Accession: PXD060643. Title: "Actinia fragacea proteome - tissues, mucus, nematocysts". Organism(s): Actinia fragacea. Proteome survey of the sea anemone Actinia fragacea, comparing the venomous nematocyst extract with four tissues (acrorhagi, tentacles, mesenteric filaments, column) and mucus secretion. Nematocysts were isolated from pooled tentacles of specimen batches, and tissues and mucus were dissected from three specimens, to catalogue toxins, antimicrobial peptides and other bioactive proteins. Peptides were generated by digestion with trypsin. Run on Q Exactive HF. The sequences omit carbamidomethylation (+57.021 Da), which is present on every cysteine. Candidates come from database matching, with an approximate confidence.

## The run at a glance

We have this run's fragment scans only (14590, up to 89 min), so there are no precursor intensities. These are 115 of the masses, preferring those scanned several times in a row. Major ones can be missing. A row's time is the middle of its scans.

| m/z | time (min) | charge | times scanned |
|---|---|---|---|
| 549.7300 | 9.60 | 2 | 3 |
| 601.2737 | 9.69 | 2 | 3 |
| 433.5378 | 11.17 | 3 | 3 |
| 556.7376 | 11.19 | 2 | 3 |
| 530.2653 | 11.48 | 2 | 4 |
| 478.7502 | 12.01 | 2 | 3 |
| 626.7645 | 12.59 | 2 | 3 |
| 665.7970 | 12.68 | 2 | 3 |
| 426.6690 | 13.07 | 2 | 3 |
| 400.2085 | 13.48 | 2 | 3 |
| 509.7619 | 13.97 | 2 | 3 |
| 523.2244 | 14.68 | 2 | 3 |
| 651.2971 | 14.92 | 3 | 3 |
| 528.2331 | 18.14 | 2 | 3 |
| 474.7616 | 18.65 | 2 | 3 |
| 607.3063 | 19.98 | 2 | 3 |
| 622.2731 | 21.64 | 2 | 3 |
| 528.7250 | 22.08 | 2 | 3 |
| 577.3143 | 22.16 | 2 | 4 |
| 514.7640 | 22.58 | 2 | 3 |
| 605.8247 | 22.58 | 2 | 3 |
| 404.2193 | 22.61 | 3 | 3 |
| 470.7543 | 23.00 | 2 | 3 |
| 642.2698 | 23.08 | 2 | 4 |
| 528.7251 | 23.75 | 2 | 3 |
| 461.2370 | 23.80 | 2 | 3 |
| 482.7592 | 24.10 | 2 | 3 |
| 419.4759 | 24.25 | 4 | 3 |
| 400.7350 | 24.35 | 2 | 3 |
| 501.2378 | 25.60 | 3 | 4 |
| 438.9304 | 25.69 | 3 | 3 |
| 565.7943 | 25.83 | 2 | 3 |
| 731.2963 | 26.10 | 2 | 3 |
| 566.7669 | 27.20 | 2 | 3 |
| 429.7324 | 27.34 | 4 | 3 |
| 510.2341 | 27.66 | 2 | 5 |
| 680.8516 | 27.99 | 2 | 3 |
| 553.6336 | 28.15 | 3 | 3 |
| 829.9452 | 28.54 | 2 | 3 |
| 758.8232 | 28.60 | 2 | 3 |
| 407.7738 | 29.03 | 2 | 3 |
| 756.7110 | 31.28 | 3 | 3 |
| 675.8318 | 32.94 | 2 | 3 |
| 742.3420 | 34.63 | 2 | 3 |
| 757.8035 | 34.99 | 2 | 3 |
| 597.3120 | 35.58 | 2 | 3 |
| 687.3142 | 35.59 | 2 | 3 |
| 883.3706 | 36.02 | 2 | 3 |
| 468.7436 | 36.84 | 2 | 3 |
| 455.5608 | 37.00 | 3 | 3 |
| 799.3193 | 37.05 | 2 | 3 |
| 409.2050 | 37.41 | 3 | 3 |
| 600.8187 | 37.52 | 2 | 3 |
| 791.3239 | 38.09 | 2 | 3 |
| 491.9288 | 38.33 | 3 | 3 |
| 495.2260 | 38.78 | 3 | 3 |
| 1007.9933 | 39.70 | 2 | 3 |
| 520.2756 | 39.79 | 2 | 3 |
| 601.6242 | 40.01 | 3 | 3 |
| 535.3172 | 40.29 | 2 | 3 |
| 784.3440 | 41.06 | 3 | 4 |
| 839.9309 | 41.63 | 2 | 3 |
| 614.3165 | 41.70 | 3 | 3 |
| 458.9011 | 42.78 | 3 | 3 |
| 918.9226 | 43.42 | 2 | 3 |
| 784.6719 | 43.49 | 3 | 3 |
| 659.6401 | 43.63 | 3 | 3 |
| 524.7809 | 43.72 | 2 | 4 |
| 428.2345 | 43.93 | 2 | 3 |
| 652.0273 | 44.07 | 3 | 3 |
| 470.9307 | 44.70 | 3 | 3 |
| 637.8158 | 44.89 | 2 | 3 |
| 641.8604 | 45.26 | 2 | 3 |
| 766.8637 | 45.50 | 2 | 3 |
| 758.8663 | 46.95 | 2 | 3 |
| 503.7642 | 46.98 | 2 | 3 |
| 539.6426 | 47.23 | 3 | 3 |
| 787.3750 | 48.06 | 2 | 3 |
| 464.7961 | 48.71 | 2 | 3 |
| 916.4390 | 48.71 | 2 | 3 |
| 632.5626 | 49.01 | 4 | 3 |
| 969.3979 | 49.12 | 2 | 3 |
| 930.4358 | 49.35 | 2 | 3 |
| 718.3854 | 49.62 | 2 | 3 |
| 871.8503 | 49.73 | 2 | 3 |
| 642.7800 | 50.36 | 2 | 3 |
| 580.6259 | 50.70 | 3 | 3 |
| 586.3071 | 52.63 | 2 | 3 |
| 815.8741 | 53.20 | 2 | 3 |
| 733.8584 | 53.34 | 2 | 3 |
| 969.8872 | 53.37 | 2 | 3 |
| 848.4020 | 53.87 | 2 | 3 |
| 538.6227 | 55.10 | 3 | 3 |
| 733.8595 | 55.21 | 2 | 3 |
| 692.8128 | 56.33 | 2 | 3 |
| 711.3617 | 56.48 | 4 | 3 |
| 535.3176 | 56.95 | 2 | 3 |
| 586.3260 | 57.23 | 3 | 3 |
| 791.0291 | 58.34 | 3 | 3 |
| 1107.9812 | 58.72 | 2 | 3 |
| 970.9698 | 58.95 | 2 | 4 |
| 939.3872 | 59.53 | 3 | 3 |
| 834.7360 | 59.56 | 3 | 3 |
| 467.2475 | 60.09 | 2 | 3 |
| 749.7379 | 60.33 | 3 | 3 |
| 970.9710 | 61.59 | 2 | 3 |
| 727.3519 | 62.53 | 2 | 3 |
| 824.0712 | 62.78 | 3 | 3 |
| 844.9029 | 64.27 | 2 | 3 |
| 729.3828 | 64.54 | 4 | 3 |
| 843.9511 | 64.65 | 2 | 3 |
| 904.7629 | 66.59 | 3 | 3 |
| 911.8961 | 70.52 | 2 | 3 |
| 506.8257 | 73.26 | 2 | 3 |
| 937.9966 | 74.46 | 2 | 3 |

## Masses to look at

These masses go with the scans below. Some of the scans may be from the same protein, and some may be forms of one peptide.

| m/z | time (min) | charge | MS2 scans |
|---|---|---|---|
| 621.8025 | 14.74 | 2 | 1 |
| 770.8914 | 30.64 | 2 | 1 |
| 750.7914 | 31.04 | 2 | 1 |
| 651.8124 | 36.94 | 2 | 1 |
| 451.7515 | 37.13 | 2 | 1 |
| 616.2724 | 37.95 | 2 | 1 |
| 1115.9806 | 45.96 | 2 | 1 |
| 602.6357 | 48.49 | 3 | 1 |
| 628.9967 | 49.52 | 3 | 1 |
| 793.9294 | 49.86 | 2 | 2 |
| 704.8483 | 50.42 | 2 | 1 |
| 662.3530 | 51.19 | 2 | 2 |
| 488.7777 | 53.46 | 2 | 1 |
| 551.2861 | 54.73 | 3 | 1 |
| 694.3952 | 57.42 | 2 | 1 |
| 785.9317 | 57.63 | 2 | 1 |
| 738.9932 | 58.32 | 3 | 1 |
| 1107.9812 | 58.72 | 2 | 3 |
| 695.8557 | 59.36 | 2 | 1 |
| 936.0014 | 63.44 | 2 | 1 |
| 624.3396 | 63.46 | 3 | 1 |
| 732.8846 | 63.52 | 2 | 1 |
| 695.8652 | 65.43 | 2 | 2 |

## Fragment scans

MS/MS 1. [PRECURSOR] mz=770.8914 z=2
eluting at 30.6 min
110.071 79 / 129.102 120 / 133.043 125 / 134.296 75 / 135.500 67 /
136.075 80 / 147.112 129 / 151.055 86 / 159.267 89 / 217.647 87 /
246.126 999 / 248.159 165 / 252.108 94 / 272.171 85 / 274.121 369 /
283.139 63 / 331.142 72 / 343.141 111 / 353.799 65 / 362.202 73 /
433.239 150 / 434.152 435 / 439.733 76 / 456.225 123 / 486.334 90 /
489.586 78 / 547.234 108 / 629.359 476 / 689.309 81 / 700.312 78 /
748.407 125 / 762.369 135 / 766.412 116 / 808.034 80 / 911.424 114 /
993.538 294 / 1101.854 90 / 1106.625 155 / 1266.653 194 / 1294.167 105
Ranking:
  CICILDHPVANTK	90%
Assigned peaks: a(2) (246.126) | y(6) (629.359) | b(3) (434.152) | b(2) (274.121) | y(2) (248.159) | y(4) (433.239) | prec-NH3++ (762.369) | y(1) (147.112) | y(7)-H2O (748.407) | a(1) (133.043) | y(1)-H2O (129.102) | y(7) (766.412) | b(4) (547.234) | b(12)-NH3++ (689.309) | imm(H) (110.071) | y(3) (362.202)

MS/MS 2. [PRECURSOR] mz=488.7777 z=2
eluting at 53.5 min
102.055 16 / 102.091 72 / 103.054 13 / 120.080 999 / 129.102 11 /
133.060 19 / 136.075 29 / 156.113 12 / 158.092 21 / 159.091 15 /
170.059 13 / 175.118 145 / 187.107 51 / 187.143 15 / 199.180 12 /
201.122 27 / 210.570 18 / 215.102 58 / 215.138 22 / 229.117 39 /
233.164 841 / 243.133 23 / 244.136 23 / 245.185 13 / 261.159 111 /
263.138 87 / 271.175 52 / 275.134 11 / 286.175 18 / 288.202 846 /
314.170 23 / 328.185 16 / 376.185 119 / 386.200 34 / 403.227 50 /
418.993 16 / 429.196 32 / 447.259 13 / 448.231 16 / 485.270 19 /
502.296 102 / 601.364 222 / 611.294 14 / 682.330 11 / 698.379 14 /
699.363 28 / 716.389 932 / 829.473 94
Ranking:
  FIDVVDLR	99%
Assigned peaks: imm(F) (120.080) | y(6) (716.389) | y(2) (288.202) | a(2) (233.164) | y(5) (601.364) | y(1) (175.118) | b(3) (376.185) | b(2) (261.159) | y(4) (502.296) | y(7) (829.473) | internal-DV (215.102) | y(2)-NH3 (271.175) | internal-DV-CO (187.107) | y(3) (403.227) | internal-ID (229.117) | y(3)-NH3 (386.200) | internal-DVVD (429.196) | y(6)-NH3 (699.363) | internal-ID-CO (201.122) | internal-DVV (314.170) | y(1)-NH3 (158.092) | y(4)-NH3 (485.270) | internal-IDV (328.185) | y(6)-H2O (698.379)

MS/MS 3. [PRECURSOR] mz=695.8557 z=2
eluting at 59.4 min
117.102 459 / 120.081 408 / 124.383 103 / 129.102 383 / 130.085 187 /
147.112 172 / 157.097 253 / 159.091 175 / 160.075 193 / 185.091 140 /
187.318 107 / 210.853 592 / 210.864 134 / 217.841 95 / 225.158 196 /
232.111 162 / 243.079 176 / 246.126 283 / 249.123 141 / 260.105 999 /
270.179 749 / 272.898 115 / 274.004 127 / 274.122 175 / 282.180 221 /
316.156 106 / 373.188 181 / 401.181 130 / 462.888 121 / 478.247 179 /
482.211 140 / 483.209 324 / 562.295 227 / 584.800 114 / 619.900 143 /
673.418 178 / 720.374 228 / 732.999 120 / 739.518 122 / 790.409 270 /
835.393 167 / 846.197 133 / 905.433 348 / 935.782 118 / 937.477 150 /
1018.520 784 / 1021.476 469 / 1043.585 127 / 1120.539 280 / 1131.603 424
Ranking:
  VCILDIDMQGVK	99%
Assigned peaks: b(2) (260.105) | y(9) (1018.520) | y(10) (1131.603) | y(1)-H2O (129.102) | y(8) (905.433) | y(7) (790.409) | y(5) (562.295) | y(1)-NH3 (130.085) | b(3) (373.188) | y(1) (147.112) | a(2) (232.111)

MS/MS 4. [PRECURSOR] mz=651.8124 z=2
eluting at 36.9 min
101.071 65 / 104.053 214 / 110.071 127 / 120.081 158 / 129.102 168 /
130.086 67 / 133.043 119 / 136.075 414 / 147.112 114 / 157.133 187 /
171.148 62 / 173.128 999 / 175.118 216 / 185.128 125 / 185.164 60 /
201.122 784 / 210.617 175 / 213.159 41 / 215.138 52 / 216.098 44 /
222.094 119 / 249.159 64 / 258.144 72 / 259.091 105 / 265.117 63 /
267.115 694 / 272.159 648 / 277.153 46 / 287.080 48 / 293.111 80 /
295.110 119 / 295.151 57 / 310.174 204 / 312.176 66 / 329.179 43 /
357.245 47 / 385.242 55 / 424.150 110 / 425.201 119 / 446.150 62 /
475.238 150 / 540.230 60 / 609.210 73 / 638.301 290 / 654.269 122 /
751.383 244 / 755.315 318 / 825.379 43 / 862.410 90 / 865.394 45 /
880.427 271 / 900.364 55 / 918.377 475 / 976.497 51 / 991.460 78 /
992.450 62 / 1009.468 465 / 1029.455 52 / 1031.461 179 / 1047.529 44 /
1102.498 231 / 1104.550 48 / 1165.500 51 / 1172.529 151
Ranking:
  SLALYTNDDYK	99%
Assigned peaks: a(2) (173.128) | b(2) (201.122) | b(3) (272.159) | y(7) (918.377) | imm(Y) (136.075) | y(6) (755.315) | y(9) (1102.498) | y(2) (310.174) | internal-LA-CO (157.133) | y(8) (1031.461) | y(1)-H2O (129.102) | internal-LA (185.128) | y(5) (654.269) | y(3) (425.201) | y(1) (147.112) | y(1)-NH3 (130.086) | internal-LY-CO (249.159) | internal-YT (265.117) | internal-TNDD (446.150) | y(4) (540.230) | b(4) (385.242) | y(7)-H2O (900.364) | a(4) (357.245) | internal-LY (277.153) | internal-TN (216.098)

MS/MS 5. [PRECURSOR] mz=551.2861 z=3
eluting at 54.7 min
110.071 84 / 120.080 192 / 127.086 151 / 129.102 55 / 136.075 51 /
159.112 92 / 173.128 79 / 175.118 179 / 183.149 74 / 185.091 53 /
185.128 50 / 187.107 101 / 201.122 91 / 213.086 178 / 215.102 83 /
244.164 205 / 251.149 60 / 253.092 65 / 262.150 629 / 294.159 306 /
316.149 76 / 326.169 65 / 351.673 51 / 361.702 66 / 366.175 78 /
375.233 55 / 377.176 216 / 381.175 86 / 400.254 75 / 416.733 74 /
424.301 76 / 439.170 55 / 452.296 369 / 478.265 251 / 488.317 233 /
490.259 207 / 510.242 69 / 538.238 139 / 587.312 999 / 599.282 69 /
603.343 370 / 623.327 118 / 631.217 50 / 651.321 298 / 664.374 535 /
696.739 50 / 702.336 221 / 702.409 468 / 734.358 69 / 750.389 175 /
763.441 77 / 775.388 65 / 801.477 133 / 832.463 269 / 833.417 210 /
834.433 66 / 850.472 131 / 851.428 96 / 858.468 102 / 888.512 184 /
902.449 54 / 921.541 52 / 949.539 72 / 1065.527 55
Ranking:
  VWDHLVTVDPLDSR	99%
Assigned peaks: y(5) (587.312) | y(2) (262.150) | y(5)++ (294.159) | b(5) (651.321) | y(6) (702.336) | y(3) (377.176) | y(4) (490.259) | y(1) (175.118) | b(6) (750.389) | b(4) (538.238) | a(5) (623.327) | b(7) (851.428) | imm(H) (110.071) | internal-DHL (366.175) | internal-TVD (316.149) | a(4) (510.242) | internal-DPL (326.169) | internal-WDH (439.170) | b(9) (1065.527) | y(8) (902.449) | y(6)++ (351.673)

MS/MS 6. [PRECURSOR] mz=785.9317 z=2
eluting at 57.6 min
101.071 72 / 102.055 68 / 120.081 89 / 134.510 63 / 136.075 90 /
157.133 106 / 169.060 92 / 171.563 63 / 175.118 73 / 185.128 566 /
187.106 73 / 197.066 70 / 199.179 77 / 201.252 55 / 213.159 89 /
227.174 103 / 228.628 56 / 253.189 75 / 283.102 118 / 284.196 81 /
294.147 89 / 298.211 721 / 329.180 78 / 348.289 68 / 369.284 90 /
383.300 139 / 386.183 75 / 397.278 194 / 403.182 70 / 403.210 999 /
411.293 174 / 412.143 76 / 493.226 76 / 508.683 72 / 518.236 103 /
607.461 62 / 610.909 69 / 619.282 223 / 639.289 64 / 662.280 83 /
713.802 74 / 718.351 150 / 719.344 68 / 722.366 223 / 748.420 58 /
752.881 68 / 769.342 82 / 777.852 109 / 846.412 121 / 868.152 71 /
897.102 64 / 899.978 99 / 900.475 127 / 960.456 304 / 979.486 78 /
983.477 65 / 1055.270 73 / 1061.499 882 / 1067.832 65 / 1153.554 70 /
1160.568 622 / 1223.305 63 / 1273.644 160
Ranking:
  LALLVTNQVTDPMR	99%
Assigned peaks: y(3) (403.210) | y(9) (1061.499) | b(3) (298.211) | y(10) (1160.568) | b(2) (185.128) | y(8) (960.456) | y(5) (619.282) | internal-ALLV (397.278) | b(4) (411.293) | y(11) (1273.644) | y(6) (718.351) | a(4) (383.300) | y(7) (846.412) | a(2) (157.133) | internal-LL (227.174) | y(4) (518.236) | internal-LV (213.159) | internal-QVT (329.180) | internal-LL-CO (199.179) | y(3)-NH3 (386.183) | y(1) (175.118) | imm(Q) (101.071)

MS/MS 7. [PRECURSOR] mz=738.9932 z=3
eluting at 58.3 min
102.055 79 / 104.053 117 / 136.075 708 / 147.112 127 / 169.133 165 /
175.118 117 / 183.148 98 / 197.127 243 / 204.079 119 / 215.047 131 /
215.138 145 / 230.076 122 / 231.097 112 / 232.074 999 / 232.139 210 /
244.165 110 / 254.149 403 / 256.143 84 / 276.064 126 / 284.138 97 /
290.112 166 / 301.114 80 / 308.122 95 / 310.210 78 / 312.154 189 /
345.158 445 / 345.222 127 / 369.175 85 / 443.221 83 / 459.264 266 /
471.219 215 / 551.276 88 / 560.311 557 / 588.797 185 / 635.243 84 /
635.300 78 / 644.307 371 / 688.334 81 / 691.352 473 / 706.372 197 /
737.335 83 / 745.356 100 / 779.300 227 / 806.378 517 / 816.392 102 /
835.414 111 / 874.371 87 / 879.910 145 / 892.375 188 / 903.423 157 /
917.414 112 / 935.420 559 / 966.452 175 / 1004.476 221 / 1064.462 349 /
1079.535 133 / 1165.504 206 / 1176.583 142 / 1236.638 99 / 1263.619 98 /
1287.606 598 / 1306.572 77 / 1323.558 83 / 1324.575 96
Ranking:
  GSYCDPVLGTTEEDMTNLGR	99%
Assigned peaks: imm(Y) (136.075) | y(8) (935.420) | y(5) (560.311) | y(7) (806.378) | y(6) (691.352) | y(9) (1064.462) | y(4) (459.264) | internal-PV (197.127) | b(7) (779.300) | y(2) (232.139) | y(10) (1165.504) | internal-DPV (312.154) | b(8) (892.375) | b(3)-H2O (290.112) | internal-PV-CO (169.133) | y(3) (345.222) | internal-CD (276.064) | y(1) (175.118) | imm(M) (104.053) | internal-TE (231.097) | y(8)-H2O (917.414) | b(3) (308.122) | b(8)-H2O (874.371) | imm(E) (102.055) | internal-PVL (310.210)
Probably mixed in: ITSPLMEPFSVEK, 2+, precursor 739.38. Ions: y(1) (147.112) | b(2) (215.138) | y(6) (706.372) | y(7) (835.414) | y(8) (966.452) | y(9) (1079.535) | y(10) (1176.583) | y(11) (1263.619)

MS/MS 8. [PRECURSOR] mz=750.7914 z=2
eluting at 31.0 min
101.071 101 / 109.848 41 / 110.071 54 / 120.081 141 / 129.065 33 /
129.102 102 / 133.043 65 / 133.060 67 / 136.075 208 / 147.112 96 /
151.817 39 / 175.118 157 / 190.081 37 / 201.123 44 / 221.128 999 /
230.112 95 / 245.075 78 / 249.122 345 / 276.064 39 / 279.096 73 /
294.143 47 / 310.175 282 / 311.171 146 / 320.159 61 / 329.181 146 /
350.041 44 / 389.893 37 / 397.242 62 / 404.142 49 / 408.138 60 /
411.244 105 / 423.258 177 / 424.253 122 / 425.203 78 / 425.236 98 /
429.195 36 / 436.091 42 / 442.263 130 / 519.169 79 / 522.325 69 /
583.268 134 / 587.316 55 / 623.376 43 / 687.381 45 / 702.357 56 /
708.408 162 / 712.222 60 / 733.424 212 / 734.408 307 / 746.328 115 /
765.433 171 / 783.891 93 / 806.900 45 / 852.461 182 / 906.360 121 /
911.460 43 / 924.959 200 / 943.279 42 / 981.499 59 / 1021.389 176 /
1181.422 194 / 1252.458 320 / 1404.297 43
Ranking:
  TFACDCYGTDYK	99%
Assigned peaks: a(2) (221.128) | b(2) (249.122) | y(10) (1252.458) | y(2) (310.175) | imm(Y) (136.075) | y(9) (1181.422) | y(8) (1021.389) | imm(F) (120.081) | y(5) (583.268) | y(7) (906.360) | y(6) (746.328) | y(1)-H2O (129.102) | y(1) (147.112) | y(3) (425.203) | internal-DY (279.096) | imm(C(cam)) (133.043) | b(3) (320.159) | internal-CDC (436.091) | internal-CD (276.064)

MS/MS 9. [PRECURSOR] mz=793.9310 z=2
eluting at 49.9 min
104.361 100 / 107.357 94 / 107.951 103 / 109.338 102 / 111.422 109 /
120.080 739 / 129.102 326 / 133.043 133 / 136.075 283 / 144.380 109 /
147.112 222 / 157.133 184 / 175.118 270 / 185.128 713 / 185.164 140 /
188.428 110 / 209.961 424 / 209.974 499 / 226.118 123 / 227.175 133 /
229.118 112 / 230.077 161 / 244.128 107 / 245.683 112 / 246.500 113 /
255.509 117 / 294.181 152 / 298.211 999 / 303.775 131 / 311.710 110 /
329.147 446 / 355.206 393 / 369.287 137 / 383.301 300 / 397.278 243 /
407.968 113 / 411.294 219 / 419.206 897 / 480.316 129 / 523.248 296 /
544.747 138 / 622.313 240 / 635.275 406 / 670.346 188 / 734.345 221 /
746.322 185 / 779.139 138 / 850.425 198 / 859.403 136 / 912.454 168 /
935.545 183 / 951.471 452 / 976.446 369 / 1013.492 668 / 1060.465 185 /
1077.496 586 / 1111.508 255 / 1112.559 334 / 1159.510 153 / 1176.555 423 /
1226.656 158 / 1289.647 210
Against scan 6, the neutral mass is about 16.00 Da heavier. Shared peaks include scan 6's b(2), b(3), b(4) and y(1). Moved by the same mass: scan 6's y(3) to 419.206, y(5) to 635.275, y(6) to 734.345, y(8) to 976.446, y(9) to 1077.496.
Ranking:
  LALLVTNQVTDPM[Oxidation]R	99%
Assigned peaks: b(3) (298.211) | y(3) (419.206) | b(2) (185.128) | y(9)-CH4SO (1013.492) | y(9) (1077.496) | y(10) (1176.555) | y(5) (635.275) | y(3)-CH4SO (355.206) | y(8) (976.446) | y(10)-CH4SO (1112.559) | a(4) (383.301) | y(1) (175.118) | internal-ALLV (397.278) | y(6) (734.345) | b(4) (411.294) | y(11) (1289.647) | y(6)-CH4SO (670.346) | y(9)-NH3 (1060.465) | a(2) (157.133) | b(9)-NH3 (935.545) | y(8)-CH4SO (912.454)

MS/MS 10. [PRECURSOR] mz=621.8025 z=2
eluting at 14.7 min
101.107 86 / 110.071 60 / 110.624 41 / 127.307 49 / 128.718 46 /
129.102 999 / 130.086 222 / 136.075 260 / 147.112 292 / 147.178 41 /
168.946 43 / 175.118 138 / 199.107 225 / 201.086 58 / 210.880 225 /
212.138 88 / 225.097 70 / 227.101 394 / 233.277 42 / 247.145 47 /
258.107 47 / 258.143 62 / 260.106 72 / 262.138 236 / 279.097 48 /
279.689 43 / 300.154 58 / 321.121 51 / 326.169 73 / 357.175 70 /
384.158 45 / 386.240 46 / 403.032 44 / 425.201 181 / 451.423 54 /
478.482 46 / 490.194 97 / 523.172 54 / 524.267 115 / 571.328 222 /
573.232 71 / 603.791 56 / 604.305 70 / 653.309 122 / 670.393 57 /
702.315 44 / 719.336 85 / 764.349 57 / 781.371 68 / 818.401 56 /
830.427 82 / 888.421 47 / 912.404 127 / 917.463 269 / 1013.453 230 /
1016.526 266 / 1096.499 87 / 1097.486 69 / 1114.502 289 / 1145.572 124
Ranking:
  KTTMQEVYDK	99%
Assigned peaks: y(1)-H2O (129.102) | y(1) (147.112) | y(9) (1114.502) | imm(Y) (136.075) | y(2) (262.138) | y(8) (1013.453) | y(1)-NH3 (130.086) | y(3) (425.201) | y(7) (912.404) | y(5) (653.309) | y(4) (524.267) | internal-TMQE (490.194) | b(2)-H2O (212.138) | b(9) (1096.499) | a(1) (101.107) | b(6) (719.336) | internal-QEV (357.175) | y(9)-NH3 (1097.486) | y(6) (781.371) | y(6)-NH3 (764.349) | b(7) (818.401) | b(6)-NH3 (702.315)

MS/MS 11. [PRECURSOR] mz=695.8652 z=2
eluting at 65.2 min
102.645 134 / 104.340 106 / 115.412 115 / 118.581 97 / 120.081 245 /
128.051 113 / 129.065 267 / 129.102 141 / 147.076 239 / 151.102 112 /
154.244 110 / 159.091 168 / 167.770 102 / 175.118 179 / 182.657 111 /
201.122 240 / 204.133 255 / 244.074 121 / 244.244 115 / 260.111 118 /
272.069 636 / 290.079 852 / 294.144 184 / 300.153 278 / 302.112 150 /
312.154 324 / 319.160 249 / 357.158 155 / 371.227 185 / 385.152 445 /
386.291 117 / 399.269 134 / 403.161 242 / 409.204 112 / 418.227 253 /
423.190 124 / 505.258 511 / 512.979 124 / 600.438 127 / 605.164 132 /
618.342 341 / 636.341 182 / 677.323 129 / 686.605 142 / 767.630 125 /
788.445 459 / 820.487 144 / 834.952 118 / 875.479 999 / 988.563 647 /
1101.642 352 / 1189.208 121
Ranking:
  ECILSGLLSVN[Deamidated]GK	99%
Assigned peaks: y(9) (875.479) | b(2) (290.079) | y(10) (988.563) | b(2)-H2O (272.069) | y(5) (505.258) | y(8) (788.445) | b(3)-H2O (385.152) | y(11) (1101.642) | y(6) (618.342) | y(2) (204.133) | y(4) (418.227) | y(3) (319.160) | b(3) (403.161) | internal-LS (201.122) | internal-ILSG (371.227) | y(1)-H2O (129.102)

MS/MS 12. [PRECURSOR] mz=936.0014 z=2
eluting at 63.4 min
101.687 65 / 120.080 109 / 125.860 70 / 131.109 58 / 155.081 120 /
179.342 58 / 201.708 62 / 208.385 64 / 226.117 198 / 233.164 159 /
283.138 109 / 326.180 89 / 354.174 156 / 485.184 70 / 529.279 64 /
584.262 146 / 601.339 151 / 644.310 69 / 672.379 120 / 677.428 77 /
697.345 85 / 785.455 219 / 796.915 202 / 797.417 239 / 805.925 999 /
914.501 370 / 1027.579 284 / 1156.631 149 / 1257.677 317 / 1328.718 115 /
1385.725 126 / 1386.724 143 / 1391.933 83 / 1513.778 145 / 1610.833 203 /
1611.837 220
Ranking:
  FLPGAGATEIELANQIAR	99%
Assigned peaks: y(16)++ (805.925) | y(8) (914.501) | y(11) (1257.677) | y(9) (1027.579) | y(16)-NH3++ (797.417) | y(16) isotope (1611.837) | y(7) (785.455) | y(16) (1610.833) | y(16)-H2O++ (796.915) | internal-PGA (226.117) | a(2) (233.164) | internal-PGAGA (354.174) | y(5) (601.339) | y(10) (1156.631) | y(15) (1513.778) | y(13) isotope (1386.724) | y(13) (1385.725) | internal-PG (155.081) | y(6) (672.379) | y(12) (1328.718) | internal-PGAG (283.138) | imm(F) (120.080)

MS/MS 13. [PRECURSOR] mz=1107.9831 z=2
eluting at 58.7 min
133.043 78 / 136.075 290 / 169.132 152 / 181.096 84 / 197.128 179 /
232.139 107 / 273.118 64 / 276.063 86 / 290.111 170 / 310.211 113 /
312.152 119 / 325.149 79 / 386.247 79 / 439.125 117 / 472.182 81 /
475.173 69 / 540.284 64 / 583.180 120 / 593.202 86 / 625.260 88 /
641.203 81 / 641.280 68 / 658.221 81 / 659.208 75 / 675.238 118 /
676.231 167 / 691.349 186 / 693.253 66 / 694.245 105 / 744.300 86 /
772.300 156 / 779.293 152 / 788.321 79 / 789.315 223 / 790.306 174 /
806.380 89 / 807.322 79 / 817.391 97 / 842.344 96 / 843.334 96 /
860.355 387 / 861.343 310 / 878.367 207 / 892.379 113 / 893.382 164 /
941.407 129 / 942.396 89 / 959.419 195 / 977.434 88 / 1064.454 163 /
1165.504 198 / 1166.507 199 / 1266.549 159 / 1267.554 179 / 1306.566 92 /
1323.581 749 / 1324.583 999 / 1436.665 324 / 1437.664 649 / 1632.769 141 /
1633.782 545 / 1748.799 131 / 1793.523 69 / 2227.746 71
Same neutral mass as scan 7, at another charge and at about the same time. Recurring here: that scan's b(7), b(8), y(2), y(6), y(7), y(9) and y(10).
Ranking:
  GSYCDPVLGTTEEDMTNLGR	90%
Assigned peaks: y(12) isotope (1324.583) | y(12) (1323.581) | y(13) (1436.665) | imm(Y) (136.075) | y(10) isotope (1166.507) | y(10) (1165.504) | y(6) (691.349) | y(11) isotope (1267.554) | b(3)-H2O (290.111) | y(9) (1064.454) | y(11) (1266.549) | b(7) (779.293) | y(15) (1632.769) | b(5) (583.180) | internal-DPV (312.152) | internal-YCD (439.125) | internal-PVL (310.211) | b(8) (892.379) | y(2) (232.139) | y(12)-NH3 (1306.566) | y(7) (806.380) | y(11)-NH3++ (625.260) | internal-CDPV (472.182) | imm(C(cam)) (133.043)

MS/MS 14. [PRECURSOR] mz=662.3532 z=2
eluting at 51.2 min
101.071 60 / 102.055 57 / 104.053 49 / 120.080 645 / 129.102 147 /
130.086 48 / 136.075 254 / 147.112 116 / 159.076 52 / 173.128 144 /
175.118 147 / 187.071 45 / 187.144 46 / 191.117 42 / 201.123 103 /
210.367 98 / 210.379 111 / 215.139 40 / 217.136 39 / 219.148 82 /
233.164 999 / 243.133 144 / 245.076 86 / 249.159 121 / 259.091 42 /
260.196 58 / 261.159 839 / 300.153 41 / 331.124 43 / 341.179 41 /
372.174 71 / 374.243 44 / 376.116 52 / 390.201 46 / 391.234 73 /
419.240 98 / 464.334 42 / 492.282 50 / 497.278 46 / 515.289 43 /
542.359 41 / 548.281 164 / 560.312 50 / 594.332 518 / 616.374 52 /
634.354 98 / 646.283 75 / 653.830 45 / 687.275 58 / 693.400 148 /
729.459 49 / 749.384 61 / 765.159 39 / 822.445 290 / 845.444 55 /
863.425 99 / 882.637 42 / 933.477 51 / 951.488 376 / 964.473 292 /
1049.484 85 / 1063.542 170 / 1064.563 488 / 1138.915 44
Ranking:
  LFVTNDAATMLK	99%
Assigned peaks: a(2) (233.164) | b(2) (261.159) | imm(F) (120.080) | y(9) (964.473) | y(10) (1063.542) | y(1)-H2O (129.102) | internal-VT-CO (173.128) | y(1) (147.112) | internal-VT (201.123) | y(8) (863.425) | y(6) (634.354) | y(3) (391.234) | y(7) (749.384) | y(2) (260.196) | internal-DA-CO (159.076) | y(4) (492.282) | imm(M) (104.053) | y(1)-NH3 (130.086) | internal-DA (187.071) | prec-NH3++ (653.830) | internal-TND (331.124)

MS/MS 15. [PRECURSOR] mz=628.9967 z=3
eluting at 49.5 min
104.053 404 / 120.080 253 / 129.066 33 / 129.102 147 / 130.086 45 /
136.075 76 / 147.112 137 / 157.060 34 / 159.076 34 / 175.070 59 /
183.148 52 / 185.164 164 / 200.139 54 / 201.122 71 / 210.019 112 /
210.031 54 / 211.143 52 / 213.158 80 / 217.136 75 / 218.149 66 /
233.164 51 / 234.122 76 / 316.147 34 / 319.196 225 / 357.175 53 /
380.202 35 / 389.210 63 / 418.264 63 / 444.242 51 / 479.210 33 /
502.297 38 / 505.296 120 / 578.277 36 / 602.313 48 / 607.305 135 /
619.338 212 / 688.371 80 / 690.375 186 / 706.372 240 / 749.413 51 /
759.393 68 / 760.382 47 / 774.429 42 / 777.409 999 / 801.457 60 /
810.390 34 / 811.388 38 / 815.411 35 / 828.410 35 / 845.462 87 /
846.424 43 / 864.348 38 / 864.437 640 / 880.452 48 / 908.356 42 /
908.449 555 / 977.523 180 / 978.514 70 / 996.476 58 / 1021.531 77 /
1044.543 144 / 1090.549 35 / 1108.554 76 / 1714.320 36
Ranking:
  KSDIYVAMLSSANSVTAK	99%
Assigned peaks: b(7) (777.409) | y(9) (864.437) | b(8) (908.449) | imm(M) (104.053) | b(6) (706.372) | y(3) (319.196) | y(6) (619.338) | y(7) (690.375) | y(10) (977.523) | y(1)-H2O (129.102) | y(1) (147.112) | b(5) (607.305) | y(5) (505.296) | b(9) (1021.531) | imm(Y) (136.075) | y(2)-NH3 (201.122) | b(7)-H2O (759.393) | y(2) (218.149) | y(4) (418.264) | b(7)++ (389.210) | internal-SS (175.070) | y(2)-H2O (200.139) | a(7) (749.413) | b(4) (444.242) | y(6)-NH3 (602.313) | a(8) (880.452) | b(7)-NH3 (760.382) | y(1)-NH3 (130.086) | y(9)-H2O (846.424) | b(10)-H2O (1090.549) | b(7)-H2O++ (380.202) | internal-SS-H2O (157.060) | internal-SDI (316.147) | internal-SA (159.076) | internal-SDIY (479.210)

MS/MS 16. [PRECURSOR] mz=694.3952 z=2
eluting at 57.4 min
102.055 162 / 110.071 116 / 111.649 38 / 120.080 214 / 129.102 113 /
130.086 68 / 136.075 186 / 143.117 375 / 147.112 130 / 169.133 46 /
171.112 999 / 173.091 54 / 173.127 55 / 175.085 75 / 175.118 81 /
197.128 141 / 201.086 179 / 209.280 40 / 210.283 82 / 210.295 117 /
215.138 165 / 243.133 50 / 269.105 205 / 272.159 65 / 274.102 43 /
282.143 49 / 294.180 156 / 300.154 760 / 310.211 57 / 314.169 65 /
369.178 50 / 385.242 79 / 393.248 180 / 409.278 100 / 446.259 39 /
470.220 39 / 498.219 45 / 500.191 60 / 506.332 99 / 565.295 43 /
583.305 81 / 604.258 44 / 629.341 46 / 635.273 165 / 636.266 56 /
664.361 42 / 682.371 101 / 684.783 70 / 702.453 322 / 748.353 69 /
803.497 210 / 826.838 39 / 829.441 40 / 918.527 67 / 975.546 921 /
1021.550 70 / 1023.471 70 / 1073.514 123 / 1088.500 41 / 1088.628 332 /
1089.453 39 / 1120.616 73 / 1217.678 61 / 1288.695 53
Ranking:
  VAEIGDTPVIVFK	99%
Assigned peaks: b(2) (171.112) | y(9) (975.546) | b(3) (300.154) | a(2) (143.117) | y(10) (1088.628) | y(6) (702.453) | imm(F) (120.080) | y(7) (803.497) | y(3) (393.248) | internal-AE (201.086) | internal-EI-CO (215.138) | imm(E) (102.055) | y(2) (294.180) | internal-PV (197.128) | y(1) (147.112) | y(1)-H2O (129.102) | internal-PVIV (409.278) | y(4) (506.332) | y(1)-NH3 (130.086) | y(8) (918.527) | internal-AEI (314.169) | a(3) (272.159) | y(11) (1217.678) | internal-PVI (310.211) | internal-AE-CO (173.091) | internal-EI (243.133) | b(3)-H2O (282.143) | internal-PV-CO (169.133) | internal-GDT (274.102)

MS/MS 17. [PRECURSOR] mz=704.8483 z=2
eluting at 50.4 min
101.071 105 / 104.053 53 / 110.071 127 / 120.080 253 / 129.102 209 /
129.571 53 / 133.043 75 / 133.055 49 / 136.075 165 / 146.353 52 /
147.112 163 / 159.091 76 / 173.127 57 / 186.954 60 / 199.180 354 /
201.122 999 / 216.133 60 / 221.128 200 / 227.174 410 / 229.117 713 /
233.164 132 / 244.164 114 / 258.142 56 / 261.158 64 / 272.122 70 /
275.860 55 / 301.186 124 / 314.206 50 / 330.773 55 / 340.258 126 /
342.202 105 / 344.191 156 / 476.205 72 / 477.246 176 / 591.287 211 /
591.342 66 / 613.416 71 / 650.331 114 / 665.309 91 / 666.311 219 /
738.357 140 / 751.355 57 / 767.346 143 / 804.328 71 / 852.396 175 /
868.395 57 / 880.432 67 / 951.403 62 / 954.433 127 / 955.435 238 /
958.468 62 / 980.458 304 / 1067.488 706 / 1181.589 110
Ranking:
  DIISGANFNGCLK	99%
Assigned peaks: a(2) (201.122) | b(2) (229.117) | y(10) (1067.488) | internal-II (227.174) | internal-II-CO (199.180) | y(9) (980.458) | imm(F) (120.080) | y(5) (591.287) | y(1)-H2O (129.102) | y(4) (477.246) | y(7) (852.396) | y(1) (147.112) | y(6) (738.357) | b(3) (342.202) | imm(C(cam)) (133.043) | internal-ISG (258.142) | a(3) (314.206)

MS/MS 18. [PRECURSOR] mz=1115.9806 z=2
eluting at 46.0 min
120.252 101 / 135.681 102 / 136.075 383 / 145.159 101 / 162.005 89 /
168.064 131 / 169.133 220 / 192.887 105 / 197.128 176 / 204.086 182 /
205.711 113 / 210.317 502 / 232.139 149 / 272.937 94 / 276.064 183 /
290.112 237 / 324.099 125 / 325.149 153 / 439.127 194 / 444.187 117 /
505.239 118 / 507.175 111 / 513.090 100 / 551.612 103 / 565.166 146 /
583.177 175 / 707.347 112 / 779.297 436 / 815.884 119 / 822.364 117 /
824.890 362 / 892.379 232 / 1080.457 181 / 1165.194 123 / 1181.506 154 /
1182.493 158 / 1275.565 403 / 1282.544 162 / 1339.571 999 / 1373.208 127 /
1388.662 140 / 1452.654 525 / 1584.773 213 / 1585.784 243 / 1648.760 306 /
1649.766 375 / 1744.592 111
Compared with scan 7, the neutral mass is about 15.99 Da heavier. Recurring here: scan 7's b(7), b(8) and y(2). Shifted by that mass: that scan's y(6) to 707.347, y(7) to 822.364, y(9) to 1080.457, y(10) to 1181.506.
Ranking:
  GSYCDPVLGTTEEDM[Oxidation]TNLGR	90%
Assigned peaks: y(12) (1339.571) | y(13) (1452.654) | b(7) (779.297) | y(12)-CH4SO (1275.565) | imm(Y) (136.075) | y(15) isotope (1649.766) | y(15)++ (824.890) | y(15) (1648.760) | y(15)-CH4SO isotope (1585.784) | b(3)-H2O (290.112) | b(8) (892.379) | internal-PV-CO (169.133) | y(15)-CH4SO (1584.773) | internal-YCD (439.127) | internal-CD (276.064) | y(9) (1080.457) | internal-PV (197.128) | b(5) (583.177) | y(11) (1282.544) | y(10) (1181.506) | y(2) (232.139) | b(5)-H2O (565.166) | y(13)-CH4SO (1388.662) | internal-YC (324.099) | y(15)-H2O++ (815.884) | y(7) (822.364) | y(6) (707.347)

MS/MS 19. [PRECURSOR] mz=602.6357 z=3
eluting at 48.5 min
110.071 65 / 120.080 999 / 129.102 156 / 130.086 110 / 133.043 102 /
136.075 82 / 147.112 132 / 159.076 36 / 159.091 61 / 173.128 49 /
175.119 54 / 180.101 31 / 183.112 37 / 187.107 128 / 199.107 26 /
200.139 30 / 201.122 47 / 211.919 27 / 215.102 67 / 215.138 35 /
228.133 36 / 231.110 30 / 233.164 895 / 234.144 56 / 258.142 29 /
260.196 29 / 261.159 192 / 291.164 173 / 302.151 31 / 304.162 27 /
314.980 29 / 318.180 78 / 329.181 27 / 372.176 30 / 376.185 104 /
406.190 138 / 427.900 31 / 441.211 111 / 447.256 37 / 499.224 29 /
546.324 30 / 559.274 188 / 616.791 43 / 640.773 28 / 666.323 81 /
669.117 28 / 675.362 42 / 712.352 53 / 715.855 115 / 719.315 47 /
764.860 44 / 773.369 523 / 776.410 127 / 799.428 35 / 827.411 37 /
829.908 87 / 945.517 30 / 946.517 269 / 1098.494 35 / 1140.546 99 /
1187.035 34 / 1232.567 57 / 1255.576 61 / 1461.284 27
Compared with scan 2, this peptide measures about 829.34 Da heavier. The peaks in common include that scan's b(2) and b(3). Moved by the same mass: scan 2's y(3) to 1232.567 (y(11) here).
Ranking:
  FIDVVDLREPTDDGSK	99%
Assigned peaks: imm(F) (120.080) | a(2) (233.164) | y(14)++ (773.369) | b(2) (261.159) | y(10)++ (559.274) | y(3) (291.164) | y(1)-H2O (129.102) | y(4) (406.190) | y(1) (147.112) | internal-DV-CO (187.107) | y(13)++ (715.855) | y(1)-NH3 (130.086) | b(3) (376.185) | y(15)++ (829.908) | y(12)++ (666.323) | internal-DV (215.102) | y(11) (1232.567) | y(2) (234.144) | y(7) (719.315) | y(14)-NH3++ (764.860) | y(11)++ (616.791) | internal-PT (199.107)

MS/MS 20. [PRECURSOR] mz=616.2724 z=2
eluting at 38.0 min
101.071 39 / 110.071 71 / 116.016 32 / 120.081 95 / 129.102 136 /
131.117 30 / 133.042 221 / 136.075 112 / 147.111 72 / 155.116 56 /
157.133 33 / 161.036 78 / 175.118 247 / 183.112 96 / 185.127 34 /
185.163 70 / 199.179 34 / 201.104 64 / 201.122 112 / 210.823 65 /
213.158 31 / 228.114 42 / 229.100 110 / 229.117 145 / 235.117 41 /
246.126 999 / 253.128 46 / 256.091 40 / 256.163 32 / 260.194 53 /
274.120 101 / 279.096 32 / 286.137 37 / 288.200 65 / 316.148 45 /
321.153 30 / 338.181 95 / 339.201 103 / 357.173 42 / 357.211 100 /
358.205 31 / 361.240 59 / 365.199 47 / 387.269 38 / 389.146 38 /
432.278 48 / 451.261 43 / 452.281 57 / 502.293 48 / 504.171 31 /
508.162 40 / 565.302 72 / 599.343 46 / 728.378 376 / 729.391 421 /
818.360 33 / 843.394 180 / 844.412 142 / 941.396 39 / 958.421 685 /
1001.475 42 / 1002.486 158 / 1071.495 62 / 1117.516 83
Ranking:
  CIDDYNIYR	99%
Assigned peaks: a(2) (246.126) | y(7) (958.421) | y(5) (728.378) | y(1) (175.118) | a(1) (133.042) | y(6) (843.394) | internal-ID (229.117) | internal-ID-CO (201.122) | imm(Y) (136.075) | b(2) (274.120) | y(2) (338.181) | y(4) (565.302) | y(8) (1071.495) | y(3) (451.261) | internal-DDYN (508.162) | y(7)-NH3 (941.396) | b(3) (389.146) | internal-DY (279.096) | b(4) (504.171) | y(2)-NH3 (321.153)

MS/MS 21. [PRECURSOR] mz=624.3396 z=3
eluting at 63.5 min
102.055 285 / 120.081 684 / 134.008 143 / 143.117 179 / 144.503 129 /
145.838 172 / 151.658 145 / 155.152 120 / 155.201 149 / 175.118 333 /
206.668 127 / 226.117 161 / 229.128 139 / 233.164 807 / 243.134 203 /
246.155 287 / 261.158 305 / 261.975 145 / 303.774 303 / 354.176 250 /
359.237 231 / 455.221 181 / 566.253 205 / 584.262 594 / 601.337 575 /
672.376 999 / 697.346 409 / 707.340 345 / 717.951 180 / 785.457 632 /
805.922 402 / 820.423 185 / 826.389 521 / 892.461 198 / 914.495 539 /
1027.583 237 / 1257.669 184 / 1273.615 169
Same neutral mass as scan 12, at another charge and at about the same time. Recurring here: that scan's y(5), y(6), y(7), y(8), y(9), y(11) and y(16)++.
Ranking:
  FLPGAGATEIELANQIAR	99%
Assigned peaks: y(6) (672.376) | a(2) (233.164) | imm(F) (120.081) | y(7) (785.457) | y(5) (601.337) | y(8) (914.495) | y(16)++ (805.922) | y(1) (175.118) | b(2) (261.158) | y(2) (246.155) | imm(E) (102.055) | internal-PGAGA (354.176) | y(9) (1027.583) | y(3) (359.237) | internal-EI (243.134) | y(11) (1257.669) | internal-PGAGAT (455.221) | internal-PGA (226.117) | y(2)-NH3 (229.128)

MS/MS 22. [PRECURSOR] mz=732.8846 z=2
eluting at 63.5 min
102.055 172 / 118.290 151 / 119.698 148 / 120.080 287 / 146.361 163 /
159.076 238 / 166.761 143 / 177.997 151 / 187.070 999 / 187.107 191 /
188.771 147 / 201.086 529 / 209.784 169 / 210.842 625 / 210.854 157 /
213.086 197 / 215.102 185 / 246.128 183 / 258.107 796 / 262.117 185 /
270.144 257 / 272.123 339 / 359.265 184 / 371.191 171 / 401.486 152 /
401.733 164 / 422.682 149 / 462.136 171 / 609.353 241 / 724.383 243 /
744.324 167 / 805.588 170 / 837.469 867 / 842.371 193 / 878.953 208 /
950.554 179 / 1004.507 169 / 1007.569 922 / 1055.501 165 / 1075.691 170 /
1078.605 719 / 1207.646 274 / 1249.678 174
Ranking:
  DAAEAGILDSYLVK	99%
Assigned peaks: b(2) (187.070) | y(9) (1007.569) | y(7) (837.469) | b(3) (258.107) | y(10) (1078.605) | internal-AE (201.086) | internal-AAE (272.123) | y(11) (1207.646) | y(6) (724.383) | y(5) (609.353) | a(2) (159.076) | y(3) (359.265) | y(8) (950.554) | imm(E) (102.055) | internal-EAGI (371.191)

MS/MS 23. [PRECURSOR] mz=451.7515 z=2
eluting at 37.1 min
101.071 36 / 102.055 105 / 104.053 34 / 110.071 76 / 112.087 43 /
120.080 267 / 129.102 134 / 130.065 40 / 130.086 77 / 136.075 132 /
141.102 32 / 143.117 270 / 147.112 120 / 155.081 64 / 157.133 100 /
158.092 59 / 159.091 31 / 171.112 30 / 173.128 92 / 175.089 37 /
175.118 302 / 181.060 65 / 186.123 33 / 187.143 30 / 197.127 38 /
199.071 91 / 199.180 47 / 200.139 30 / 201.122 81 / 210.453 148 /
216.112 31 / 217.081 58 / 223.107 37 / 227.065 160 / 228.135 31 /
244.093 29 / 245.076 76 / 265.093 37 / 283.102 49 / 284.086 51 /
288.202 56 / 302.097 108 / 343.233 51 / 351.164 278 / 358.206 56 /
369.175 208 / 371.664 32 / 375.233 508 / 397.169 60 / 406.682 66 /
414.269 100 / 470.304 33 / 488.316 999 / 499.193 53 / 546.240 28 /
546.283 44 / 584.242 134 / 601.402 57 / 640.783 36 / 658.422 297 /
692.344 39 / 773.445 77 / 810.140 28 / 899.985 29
Ranking:
  EDGIISLR	99%
Assigned peaks: y(4) (488.316) | y(3) (375.233) | y(1) (175.118) | y(6) (658.422) | internal-GI-CO (143.117) | b(2)-H2O (227.065) | b(3) (302.097) | a(1) (102.055) | internal-IS-CO (173.128) | internal-IS (201.122) | y(7) (773.445) | b(2) (245.076) | b(4)-H2O (397.169) | y(1)-NH3 (158.092) | a(2) (217.081) | y(5) (601.402) | y(2) (288.202) | y(3)-NH3 (358.206) | b(3)-H2O (284.086) | imm(R-NH3) (112.087) | y(4)-H2O (470.304) | internal-GI (171.112)

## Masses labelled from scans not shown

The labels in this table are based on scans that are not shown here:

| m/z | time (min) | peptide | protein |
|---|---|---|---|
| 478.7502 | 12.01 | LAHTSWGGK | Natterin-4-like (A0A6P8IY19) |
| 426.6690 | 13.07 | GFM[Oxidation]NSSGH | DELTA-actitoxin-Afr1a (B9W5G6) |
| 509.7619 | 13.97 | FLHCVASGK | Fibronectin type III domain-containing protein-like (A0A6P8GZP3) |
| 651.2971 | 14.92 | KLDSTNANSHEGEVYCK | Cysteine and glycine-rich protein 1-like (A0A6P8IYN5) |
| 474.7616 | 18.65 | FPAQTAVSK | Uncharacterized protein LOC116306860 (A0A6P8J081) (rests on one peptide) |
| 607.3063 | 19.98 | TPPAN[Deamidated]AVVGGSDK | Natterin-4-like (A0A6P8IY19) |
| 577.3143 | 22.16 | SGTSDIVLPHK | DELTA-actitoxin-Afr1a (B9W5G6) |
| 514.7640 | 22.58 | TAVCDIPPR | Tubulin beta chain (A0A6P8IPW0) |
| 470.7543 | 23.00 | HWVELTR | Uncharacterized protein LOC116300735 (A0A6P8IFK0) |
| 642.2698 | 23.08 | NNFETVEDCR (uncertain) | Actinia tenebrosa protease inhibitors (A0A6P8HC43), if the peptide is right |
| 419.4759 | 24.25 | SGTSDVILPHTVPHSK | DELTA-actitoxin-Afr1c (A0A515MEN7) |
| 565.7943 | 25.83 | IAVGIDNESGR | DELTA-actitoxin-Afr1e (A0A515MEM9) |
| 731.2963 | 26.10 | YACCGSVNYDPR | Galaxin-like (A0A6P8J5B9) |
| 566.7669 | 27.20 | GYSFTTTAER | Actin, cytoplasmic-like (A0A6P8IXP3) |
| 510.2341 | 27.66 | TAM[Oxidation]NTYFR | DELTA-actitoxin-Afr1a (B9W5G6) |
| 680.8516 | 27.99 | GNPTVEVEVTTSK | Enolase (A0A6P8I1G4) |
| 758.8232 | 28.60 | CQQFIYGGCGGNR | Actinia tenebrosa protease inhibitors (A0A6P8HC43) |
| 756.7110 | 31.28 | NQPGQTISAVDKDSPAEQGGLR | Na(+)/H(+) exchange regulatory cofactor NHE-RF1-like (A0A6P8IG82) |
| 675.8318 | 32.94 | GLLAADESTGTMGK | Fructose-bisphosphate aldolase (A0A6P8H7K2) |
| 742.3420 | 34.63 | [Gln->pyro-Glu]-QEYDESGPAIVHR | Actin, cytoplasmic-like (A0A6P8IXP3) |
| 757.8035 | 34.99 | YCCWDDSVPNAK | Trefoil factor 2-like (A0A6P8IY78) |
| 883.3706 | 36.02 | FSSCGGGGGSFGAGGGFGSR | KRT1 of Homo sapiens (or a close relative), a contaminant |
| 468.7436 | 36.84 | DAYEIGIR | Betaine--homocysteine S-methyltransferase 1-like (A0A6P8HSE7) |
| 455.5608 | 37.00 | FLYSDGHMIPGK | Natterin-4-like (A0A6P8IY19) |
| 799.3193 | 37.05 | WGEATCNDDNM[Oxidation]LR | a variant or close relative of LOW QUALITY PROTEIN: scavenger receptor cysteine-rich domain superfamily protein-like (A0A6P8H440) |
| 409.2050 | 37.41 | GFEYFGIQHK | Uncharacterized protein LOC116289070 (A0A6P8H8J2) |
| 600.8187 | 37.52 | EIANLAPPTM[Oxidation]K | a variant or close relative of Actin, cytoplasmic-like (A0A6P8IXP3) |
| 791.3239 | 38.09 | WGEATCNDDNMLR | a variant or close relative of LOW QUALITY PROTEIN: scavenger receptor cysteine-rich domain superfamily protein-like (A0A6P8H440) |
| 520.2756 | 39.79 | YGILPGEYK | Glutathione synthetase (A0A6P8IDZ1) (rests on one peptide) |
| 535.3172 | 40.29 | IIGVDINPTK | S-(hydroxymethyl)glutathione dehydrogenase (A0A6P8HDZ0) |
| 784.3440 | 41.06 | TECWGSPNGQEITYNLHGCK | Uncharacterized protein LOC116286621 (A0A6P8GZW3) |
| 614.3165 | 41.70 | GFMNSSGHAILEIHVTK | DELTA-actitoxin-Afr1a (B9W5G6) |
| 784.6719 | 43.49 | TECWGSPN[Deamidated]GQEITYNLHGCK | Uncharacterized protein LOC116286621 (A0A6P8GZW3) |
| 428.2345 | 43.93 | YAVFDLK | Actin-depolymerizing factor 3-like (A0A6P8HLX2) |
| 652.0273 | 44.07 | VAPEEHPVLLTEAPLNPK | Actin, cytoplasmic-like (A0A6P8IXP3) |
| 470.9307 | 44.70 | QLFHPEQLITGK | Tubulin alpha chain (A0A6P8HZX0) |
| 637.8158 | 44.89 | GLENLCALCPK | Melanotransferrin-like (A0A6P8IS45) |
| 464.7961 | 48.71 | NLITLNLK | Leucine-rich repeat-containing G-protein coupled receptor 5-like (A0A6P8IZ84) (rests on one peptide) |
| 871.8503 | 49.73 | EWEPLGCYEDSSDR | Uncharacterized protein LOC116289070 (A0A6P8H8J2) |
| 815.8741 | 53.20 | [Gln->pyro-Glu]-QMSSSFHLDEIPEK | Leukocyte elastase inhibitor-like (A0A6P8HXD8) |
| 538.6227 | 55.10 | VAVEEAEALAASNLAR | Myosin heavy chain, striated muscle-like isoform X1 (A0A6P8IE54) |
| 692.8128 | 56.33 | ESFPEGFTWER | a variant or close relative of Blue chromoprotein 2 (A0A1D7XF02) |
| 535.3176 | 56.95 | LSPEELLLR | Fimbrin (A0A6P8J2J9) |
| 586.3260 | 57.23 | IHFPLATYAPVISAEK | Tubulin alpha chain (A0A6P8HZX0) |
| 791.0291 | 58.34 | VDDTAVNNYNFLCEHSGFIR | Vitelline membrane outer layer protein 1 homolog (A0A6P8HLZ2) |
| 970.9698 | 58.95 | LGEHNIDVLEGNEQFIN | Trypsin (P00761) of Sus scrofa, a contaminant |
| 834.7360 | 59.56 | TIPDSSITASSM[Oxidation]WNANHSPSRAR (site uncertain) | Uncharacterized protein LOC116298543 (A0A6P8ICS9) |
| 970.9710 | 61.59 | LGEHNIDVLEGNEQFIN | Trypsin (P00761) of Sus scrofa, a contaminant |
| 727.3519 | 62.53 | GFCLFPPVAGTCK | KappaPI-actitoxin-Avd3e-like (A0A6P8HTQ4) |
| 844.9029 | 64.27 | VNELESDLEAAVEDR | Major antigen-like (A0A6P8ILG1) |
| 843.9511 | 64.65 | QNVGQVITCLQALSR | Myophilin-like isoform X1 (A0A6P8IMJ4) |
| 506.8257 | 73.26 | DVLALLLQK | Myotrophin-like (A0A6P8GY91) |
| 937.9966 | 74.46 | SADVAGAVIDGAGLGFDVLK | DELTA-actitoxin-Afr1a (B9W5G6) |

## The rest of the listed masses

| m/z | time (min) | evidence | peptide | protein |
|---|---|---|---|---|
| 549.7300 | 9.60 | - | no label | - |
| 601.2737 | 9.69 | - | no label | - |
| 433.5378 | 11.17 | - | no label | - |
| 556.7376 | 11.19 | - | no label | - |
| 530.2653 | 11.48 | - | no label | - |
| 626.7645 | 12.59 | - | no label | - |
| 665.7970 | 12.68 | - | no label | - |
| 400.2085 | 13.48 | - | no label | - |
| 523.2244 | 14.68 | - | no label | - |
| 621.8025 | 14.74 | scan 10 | KTTMQEVYDK | Rab GDP dissociation inhibitor (A0A6P8IIN4) |
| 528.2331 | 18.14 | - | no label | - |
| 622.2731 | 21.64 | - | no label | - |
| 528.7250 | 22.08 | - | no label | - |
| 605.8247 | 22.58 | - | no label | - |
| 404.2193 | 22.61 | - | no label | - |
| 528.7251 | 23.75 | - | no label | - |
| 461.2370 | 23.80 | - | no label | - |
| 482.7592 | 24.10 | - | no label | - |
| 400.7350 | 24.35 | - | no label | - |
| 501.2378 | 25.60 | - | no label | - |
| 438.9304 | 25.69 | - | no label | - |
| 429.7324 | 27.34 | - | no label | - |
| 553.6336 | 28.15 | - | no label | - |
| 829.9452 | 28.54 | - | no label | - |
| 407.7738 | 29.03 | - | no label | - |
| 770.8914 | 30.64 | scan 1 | CICILDHPVANTK | Rab GDP dissociation inhibitor (A0A6P8IIN4) |
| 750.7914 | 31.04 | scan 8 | TFACDCYGTDYK | EGF and laminin G domain-containing protein-like (A0A6P8HRT5) |
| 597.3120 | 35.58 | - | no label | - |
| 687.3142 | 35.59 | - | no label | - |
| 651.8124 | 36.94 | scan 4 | SLALYTNDDYK | Rab GDP dissociation inhibitor (A0A6P8IIN4) |
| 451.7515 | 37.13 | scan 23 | EDGIISLR | EGF and laminin G domain-containing protein-like (A0A6P8HRT5) |
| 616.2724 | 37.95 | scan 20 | CIDDYNIYR | EGF and laminin G domain-containing protein-like (A0A6P8HRT5) |
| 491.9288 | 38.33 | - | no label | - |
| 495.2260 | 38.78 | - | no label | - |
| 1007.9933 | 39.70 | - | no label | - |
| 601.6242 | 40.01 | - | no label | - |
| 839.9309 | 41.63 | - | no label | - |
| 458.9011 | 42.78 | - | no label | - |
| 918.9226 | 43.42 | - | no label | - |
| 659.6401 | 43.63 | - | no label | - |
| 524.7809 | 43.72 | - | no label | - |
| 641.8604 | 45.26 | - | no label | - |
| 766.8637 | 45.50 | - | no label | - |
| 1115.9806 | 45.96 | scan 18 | GSYCDPVLGTTEEDM[Oxidation]TNLGR | Polyamine oxidase 1-like (A0A6P8J550) |
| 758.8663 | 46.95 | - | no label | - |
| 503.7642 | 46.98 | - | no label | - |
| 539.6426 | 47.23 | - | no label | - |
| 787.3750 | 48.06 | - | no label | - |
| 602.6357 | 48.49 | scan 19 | FIDVVDLREPTDDGSK | Rab GDP dissociation inhibitor (A0A6P8IIN4) |
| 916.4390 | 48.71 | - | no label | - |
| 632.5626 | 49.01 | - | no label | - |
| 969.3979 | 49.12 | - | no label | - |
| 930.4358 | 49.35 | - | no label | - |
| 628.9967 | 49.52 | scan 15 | KSDIYVAMLSSANSVTAK | Rab GDP dissociation inhibitor (A0A6P8IIN4) |
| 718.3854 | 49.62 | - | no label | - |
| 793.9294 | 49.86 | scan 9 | LALLVTNQVTDPM[Oxidation]R | glycogenin glucosyltransferase (A0A6P8HJB6) |
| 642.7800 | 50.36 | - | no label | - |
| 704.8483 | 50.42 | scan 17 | DIISGANFNGCLK | EGF and laminin G domain-containing protein-like (A0A6P8HRT5) |
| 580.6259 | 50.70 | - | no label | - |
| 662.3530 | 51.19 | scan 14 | LFVTNDAATMLK | T-complex protein 1 subunit theta (A0A6P8HB09) |
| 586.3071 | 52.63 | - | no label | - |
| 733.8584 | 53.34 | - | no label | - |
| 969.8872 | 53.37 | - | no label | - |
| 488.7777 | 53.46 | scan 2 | FIDVVDLR | Rab GDP dissociation inhibitor (A0A6P8IIN4) |
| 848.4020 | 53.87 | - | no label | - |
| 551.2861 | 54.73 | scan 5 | VWDHLVTVDPLDSR | glycogenin glucosyltransferase (A0A6P8HJB6) |
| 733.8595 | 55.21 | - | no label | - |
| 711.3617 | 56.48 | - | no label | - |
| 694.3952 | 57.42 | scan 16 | VAEIGDTPVIVFK | T-complex protein 1 subunit theta (A0A6P8HB09) |
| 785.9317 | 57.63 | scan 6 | LALLVTNQVTDPMR | glycogenin glucosyltransferase (A0A6P8HJB6) |
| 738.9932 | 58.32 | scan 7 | GSYCDPVLGTTEEDMTNLGR | Polyamine oxidase 1-like (A0A6P8J550) |
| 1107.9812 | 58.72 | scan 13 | GSYCDPVLGTTEEDMTNLGR | Polyamine oxidase 1-like (A0A6P8J550) |
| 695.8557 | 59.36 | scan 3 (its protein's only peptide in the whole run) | VCILDIDMQGVK | guanylate kinase (A0A6P8H575) (rests on one peptide) |
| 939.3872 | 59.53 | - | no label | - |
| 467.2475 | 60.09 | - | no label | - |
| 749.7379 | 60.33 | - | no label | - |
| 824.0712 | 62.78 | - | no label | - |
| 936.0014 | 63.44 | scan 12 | FLPGAGATEIELANQIAR | T-complex protein 1 subunit theta (A0A6P8HB09) |
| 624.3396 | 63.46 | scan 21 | FLPGAGATEIELANQIAR | T-complex protein 1 subunit theta (A0A6P8HB09) |
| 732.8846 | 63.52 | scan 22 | DAAEAGILDSYLVK | T-complex protein 1 subunit theta (A0A6P8HB09) |
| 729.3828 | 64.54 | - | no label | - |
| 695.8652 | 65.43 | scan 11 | ECILSGLLSVN[Deamidated]GK | Rab GDP dissociation inhibitor (A0A6P8IIN4) |
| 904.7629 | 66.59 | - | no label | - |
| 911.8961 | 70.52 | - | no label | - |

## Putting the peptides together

- Scans 1, 2, 4, 10, 11, 15 and 19: 7 peptides of Rab GDP dissociation inhibitor (LOC116301660, A0A6P8IIN4, Actinia tenebrosa). These scans cover residues 16-28, 164-173, 187-197, 300-312, 329-346 and 380-395 of its 442 residues.
- Scans 5, 6 and 9: 2 peptides of glycogenin glucosyltransferase (LOC116291870, A0A6P8HJB6, Actinia tenebrosa). These scans cover residues 40-53 and 59-72 of its 446 residues.
- Scans 8, 17, 20 and 23: 4 peptides of EGF and laminin G domain-containing protein-like (LOC116295432, A0A6P8HRT5, Actinia tenebrosa). These scans cover residues 169-181, 400-411, 648-655 and 831-839 of its 1158 residues.
- Scans 12, 14, 16, 21 and 22: 4 peptides of T-complex protein 1 subunit theta (LOC116290694, A0A6P8HB09, Actinia tenebrosa). These scans cover residues 62-73, 351-363, 407-424 and 490-503 of its 543 residues.